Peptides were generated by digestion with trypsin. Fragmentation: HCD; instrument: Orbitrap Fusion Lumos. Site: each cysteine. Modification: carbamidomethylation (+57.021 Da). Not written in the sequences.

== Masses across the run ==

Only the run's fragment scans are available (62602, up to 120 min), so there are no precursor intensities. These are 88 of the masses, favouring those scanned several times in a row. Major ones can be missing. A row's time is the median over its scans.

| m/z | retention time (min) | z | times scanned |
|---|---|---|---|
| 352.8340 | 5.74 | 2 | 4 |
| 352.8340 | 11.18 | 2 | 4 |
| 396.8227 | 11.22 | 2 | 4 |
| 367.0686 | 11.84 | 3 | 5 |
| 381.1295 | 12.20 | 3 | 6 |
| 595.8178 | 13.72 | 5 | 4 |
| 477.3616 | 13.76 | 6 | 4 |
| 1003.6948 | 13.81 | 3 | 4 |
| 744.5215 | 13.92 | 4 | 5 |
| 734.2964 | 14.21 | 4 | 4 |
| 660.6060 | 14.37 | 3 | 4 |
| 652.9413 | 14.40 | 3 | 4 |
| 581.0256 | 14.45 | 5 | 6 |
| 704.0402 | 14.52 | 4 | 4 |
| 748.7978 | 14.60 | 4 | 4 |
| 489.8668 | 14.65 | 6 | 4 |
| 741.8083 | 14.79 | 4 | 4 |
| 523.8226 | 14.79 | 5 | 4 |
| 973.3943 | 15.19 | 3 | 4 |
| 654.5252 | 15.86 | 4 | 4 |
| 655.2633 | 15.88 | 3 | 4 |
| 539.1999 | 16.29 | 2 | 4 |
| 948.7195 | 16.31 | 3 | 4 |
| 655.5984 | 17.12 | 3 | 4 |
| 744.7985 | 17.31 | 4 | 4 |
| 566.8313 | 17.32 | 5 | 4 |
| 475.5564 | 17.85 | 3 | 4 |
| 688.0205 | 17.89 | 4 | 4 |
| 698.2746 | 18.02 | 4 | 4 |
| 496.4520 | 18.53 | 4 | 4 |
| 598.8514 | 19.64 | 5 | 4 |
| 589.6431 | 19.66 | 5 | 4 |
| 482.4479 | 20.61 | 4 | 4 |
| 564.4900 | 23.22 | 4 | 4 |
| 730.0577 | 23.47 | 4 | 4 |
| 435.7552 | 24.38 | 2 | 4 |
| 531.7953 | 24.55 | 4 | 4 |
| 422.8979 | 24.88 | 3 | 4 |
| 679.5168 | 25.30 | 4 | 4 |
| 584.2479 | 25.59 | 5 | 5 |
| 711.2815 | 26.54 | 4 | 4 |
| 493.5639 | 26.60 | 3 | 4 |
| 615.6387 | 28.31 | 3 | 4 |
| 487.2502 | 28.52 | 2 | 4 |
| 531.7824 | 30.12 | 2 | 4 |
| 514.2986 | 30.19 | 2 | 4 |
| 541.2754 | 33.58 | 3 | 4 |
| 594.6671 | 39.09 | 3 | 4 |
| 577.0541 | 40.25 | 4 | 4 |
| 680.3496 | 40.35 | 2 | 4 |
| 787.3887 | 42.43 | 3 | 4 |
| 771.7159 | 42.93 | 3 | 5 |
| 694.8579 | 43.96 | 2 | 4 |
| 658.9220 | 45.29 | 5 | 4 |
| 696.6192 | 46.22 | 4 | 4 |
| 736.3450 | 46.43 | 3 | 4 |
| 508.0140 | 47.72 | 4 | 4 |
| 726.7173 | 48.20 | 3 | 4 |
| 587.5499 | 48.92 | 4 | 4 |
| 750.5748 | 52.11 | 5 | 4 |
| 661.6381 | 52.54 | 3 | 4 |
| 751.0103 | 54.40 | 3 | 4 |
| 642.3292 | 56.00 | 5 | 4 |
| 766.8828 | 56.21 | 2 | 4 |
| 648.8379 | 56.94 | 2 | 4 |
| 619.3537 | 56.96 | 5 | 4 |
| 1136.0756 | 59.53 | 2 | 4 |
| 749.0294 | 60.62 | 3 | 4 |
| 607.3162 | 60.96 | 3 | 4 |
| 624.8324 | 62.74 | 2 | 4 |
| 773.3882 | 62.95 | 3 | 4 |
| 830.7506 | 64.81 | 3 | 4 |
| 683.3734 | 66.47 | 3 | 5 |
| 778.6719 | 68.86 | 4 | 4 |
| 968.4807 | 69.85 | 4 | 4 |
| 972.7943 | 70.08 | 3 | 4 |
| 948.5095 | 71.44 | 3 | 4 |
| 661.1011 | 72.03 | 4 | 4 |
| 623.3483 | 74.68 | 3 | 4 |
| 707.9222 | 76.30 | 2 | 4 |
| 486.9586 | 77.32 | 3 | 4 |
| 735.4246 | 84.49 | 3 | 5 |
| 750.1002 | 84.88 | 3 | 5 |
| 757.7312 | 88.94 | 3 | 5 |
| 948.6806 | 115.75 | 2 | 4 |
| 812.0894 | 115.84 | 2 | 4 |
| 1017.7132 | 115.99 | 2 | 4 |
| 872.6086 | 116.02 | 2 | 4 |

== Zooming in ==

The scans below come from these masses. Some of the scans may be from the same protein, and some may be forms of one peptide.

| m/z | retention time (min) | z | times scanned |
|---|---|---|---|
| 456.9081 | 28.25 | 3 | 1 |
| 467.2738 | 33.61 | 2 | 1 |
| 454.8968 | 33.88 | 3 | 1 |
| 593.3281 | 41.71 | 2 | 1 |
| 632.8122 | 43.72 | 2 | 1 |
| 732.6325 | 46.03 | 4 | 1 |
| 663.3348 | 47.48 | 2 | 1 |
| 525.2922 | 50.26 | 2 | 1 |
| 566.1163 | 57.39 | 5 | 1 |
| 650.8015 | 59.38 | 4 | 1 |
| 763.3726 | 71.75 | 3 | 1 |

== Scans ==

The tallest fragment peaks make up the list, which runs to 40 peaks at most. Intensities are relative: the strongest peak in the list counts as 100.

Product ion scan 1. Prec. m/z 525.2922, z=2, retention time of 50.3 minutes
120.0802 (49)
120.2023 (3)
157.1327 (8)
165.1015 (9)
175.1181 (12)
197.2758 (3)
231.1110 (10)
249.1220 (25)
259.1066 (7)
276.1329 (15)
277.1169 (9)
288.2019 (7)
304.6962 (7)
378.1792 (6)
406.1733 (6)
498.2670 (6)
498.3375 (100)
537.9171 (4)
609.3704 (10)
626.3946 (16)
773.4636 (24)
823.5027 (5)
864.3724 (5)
What it could be:
#1 EFFQPLLR: high
What each peak is: 120.0802 = imm. F; 175.1181 = y1; 249.1220 = a2; 259.1066 = b2-H2O; 276.1329 = int. FQ; 277.1169 = b2; 288.2019 = y2; 406.1733 = b3-H2O; 498.3375 = y4; 609.3704 = y5-NH3; 626.3946 = y5; 773.4636 = y6

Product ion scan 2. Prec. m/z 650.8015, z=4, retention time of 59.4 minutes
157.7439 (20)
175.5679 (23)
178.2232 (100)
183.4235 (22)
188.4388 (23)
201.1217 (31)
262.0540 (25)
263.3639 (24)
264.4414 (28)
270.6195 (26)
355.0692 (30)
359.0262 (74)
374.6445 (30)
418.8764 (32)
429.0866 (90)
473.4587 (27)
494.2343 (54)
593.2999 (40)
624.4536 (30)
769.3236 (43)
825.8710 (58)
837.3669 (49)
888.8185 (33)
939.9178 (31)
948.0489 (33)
What it could be:
#1 HGIDAVEDLIDSCHALMNYGVDR: fairly high
What each peak is: 494.2343 = b5; 593.2999 = b6; 769.3236 = y13++; 825.8710 = y14++; 837.3669 = b8; 939.9178 = y16++

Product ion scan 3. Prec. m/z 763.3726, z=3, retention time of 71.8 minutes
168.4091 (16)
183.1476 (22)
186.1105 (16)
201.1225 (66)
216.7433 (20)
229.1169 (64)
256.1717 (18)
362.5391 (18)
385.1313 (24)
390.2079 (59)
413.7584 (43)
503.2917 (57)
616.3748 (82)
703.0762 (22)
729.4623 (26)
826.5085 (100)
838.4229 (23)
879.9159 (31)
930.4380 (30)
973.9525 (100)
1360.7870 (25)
What it could be:
#1 DLLSTYDFPGDDTPIIIGSAR and a sodium ion in place of a proton (+21.982 Da), position not fixed by the fragments: low
What each peak is: 201.1225 = a2; 229.1169 = b2; 385.1313 = int. PGDD; 390.2079 = y4; 413.7584 = y8++; 503.2917 = y5; 616.3748 = y6; 729.4623 = y7; 826.5085 = y8; 879.9159 = y16++; 930.4380 = y17++; 973.9525 = y18++

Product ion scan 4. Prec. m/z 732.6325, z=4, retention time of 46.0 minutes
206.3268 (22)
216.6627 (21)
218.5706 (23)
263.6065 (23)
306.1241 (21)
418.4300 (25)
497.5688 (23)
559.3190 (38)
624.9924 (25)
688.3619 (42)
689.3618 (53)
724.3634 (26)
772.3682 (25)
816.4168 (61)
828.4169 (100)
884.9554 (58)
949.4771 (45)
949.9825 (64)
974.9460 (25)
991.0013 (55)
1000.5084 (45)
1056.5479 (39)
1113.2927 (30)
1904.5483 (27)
What it could be:
#1 RSVLEAENSAEREALLETLQEGQQVK: low
What each peak is: 559.3190 = y5; 688.3619 = y6; 816.4168 = y7; 828.4169 = b15++; 884.9554 = b16++; 949.4771 = b17++; 949.9825 = b17++ iso1; 991.0013 = b18-H2O++; 1056.5479 = b19++

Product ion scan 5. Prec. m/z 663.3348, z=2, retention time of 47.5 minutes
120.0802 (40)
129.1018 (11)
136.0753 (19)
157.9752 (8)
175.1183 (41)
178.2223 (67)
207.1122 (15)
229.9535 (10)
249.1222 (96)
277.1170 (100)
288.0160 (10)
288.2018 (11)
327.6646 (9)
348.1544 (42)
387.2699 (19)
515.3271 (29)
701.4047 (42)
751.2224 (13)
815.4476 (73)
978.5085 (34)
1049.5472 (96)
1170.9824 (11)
What it could be:
#1 FEAYNWQVIR: high
What each peak is: 120.0802 = imm. F; 136.0753 = imm. Y; 175.1183 = y1; 249.1222 = a2; 277.1170 = b2; 288.2018 = y2; 348.1544 = b3; 387.2699 = y3; 515.3271 = y4; 701.4047 = y5; 815.4476 = y6; 978.5085 = y7; 1049.5472 = y8

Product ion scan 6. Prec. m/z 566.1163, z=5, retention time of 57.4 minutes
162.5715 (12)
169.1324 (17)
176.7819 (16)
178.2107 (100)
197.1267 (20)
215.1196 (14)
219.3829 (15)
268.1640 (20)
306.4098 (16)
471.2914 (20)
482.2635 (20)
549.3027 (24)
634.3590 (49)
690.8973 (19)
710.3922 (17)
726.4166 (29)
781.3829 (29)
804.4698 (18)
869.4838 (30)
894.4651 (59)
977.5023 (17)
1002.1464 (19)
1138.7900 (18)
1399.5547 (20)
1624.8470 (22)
What it could be:
#1 YGYKPTAIPVAVDALAVFVHKDNPIK: fairly high
What each peak is: 169.1324 = int. PV-CO; 197.1267 = int. PV; 268.1640 = int. PVA; 471.2914 = y4; 549.3027 = y9++; 634.3590 = y11++; 690.8973 = y12++; 726.4166 = y13++; 781.3829 = b7; 869.4838 = y24+++; 894.4651 = b8

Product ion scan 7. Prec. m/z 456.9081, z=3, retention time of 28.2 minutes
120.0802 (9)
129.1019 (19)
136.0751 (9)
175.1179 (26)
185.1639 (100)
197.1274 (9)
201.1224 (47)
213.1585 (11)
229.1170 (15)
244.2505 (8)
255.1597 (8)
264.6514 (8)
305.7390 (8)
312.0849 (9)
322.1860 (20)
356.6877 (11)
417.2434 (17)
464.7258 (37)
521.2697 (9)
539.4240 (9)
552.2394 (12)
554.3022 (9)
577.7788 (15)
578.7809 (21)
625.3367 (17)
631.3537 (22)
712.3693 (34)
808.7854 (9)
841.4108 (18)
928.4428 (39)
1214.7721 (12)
What it could be:
#1 LVDLSESAHIER: high
What each peak is: 175.1179 = y1; 185.1639 = a2; 201.1224 = int. LS; 213.1585 = b2; 229.1170 = int. DL; 322.1860 = int. AHI; 356.6877 = y6++; 417.2434 = y3; 464.7258 = y8++; 521.2697 = y9++; 554.3022 = y4; 578.7809 = y10++; 625.3367 = y5; 712.3693 = y6; 841.4108 = y7; 928.4428 = y8

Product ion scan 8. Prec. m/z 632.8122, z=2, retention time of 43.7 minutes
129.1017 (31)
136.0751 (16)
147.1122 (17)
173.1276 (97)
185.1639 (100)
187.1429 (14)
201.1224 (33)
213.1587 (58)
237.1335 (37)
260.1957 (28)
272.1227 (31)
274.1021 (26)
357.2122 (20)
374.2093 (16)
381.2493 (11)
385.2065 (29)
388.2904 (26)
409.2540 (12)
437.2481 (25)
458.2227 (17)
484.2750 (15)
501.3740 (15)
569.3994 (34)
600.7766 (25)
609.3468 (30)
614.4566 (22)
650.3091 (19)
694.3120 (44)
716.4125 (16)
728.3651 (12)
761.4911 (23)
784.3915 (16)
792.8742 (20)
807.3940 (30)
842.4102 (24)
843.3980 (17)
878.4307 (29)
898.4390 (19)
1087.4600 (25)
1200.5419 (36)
What it could be:
#1 SGELAIADEFGR: fairly high
What each peak is: 274.1021 = b3; 458.2227 = b5; 694.3120 = y6; 807.3940 = y7; 878.4307 = y8
Further peaks fit a co-eluting peptide: SIVHPSYNSNTLNNDIM(+15.99)LIKLK, 4+, precursor 633.34. Ions: 147.1122 = y1; 201.1224 = b2; 260.1957 = y2; 388.2904 = y3; 437.2481 = b4; 501.3740 = y4; 614.4566 = y5; 761.4911 = y6; 784.3915 = b7; 898.4390 = b8

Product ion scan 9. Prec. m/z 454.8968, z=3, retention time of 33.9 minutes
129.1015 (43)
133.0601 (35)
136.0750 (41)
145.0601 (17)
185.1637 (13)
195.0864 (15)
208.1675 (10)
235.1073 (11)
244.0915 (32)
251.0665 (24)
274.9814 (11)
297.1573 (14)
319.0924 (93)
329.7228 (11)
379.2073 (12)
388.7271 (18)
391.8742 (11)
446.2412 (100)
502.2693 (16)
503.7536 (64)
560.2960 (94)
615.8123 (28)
What it could be:
#1 DQLDDRLQGFR: high
What each peak is: 244.0915 = b2; 379.2073 = y3; 388.7271 = y6++; 446.2412 = y7++; 503.7536 = y8++; 560.2960 = y9++; 615.8123 = y10-NH3++

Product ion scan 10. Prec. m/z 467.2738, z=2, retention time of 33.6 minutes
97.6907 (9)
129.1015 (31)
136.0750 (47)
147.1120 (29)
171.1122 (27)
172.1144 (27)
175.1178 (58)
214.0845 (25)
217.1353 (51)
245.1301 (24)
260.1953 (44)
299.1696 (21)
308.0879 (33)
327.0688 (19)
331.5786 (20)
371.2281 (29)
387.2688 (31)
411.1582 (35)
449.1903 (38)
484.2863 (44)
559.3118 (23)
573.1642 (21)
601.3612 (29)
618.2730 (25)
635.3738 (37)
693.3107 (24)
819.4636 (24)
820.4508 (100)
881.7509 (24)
What it could be:
#1 IGQFVEIK: high
What each peak is: 129.1015 = y1-H2O; 147.1120 = y1; 171.1122 = b2; 260.1953 = y2; 299.1696 = b3; 371.2281 = y3-H2O; 635.3738 = y5; 820.4508 = y7

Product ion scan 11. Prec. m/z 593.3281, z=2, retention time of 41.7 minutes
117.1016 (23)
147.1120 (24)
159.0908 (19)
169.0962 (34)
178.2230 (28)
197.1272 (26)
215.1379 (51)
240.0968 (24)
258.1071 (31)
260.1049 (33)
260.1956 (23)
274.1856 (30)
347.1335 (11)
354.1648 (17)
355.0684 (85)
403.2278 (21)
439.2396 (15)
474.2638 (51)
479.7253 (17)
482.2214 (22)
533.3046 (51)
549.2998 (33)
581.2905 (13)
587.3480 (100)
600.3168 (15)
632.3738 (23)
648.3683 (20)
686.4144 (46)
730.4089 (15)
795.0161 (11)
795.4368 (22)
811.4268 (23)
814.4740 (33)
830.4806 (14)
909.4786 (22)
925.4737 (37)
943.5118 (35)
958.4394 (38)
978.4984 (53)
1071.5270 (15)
What it could be:
#1 EIEQVLAEVR: high
What each peak is: 215.1379 = a2; 274.1856 = y2; 354.1648 = b3-H2O; 403.2278 = y3; 474.2638 = y4; 482.2214 = b4-H2O; 581.2905 = b5-H2O; 587.3480 = y5; 686.4144 = y6; 814.4740 = y7; 943.5118 = y8

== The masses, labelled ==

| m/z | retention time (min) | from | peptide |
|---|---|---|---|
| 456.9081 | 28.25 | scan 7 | LVDLSESAHIER |
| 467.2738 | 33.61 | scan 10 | IGQFVEIK |
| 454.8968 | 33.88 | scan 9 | DQLDDRLQGFR |
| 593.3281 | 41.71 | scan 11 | EIEQVLAEVR |
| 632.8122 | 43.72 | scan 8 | SGELAIADEFGR |
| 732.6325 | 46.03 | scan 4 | RSVLEAENSAEREALLETLQEGQQVK (uncertain) |
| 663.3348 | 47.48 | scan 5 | FEAYNWQVIR |
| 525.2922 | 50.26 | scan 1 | EFFQPLLR |
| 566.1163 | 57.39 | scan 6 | YGYKPTAIPVAVDALAVFVHKDNPIK |
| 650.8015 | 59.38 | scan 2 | HGIDAVEDLIDSCHALMNYGVDR |
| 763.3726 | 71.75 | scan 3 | DLLSTYDFPGDDTPIIIGSAR + a sodium ion in place of a proton (+21.982 Da) (site open) (only a guess) |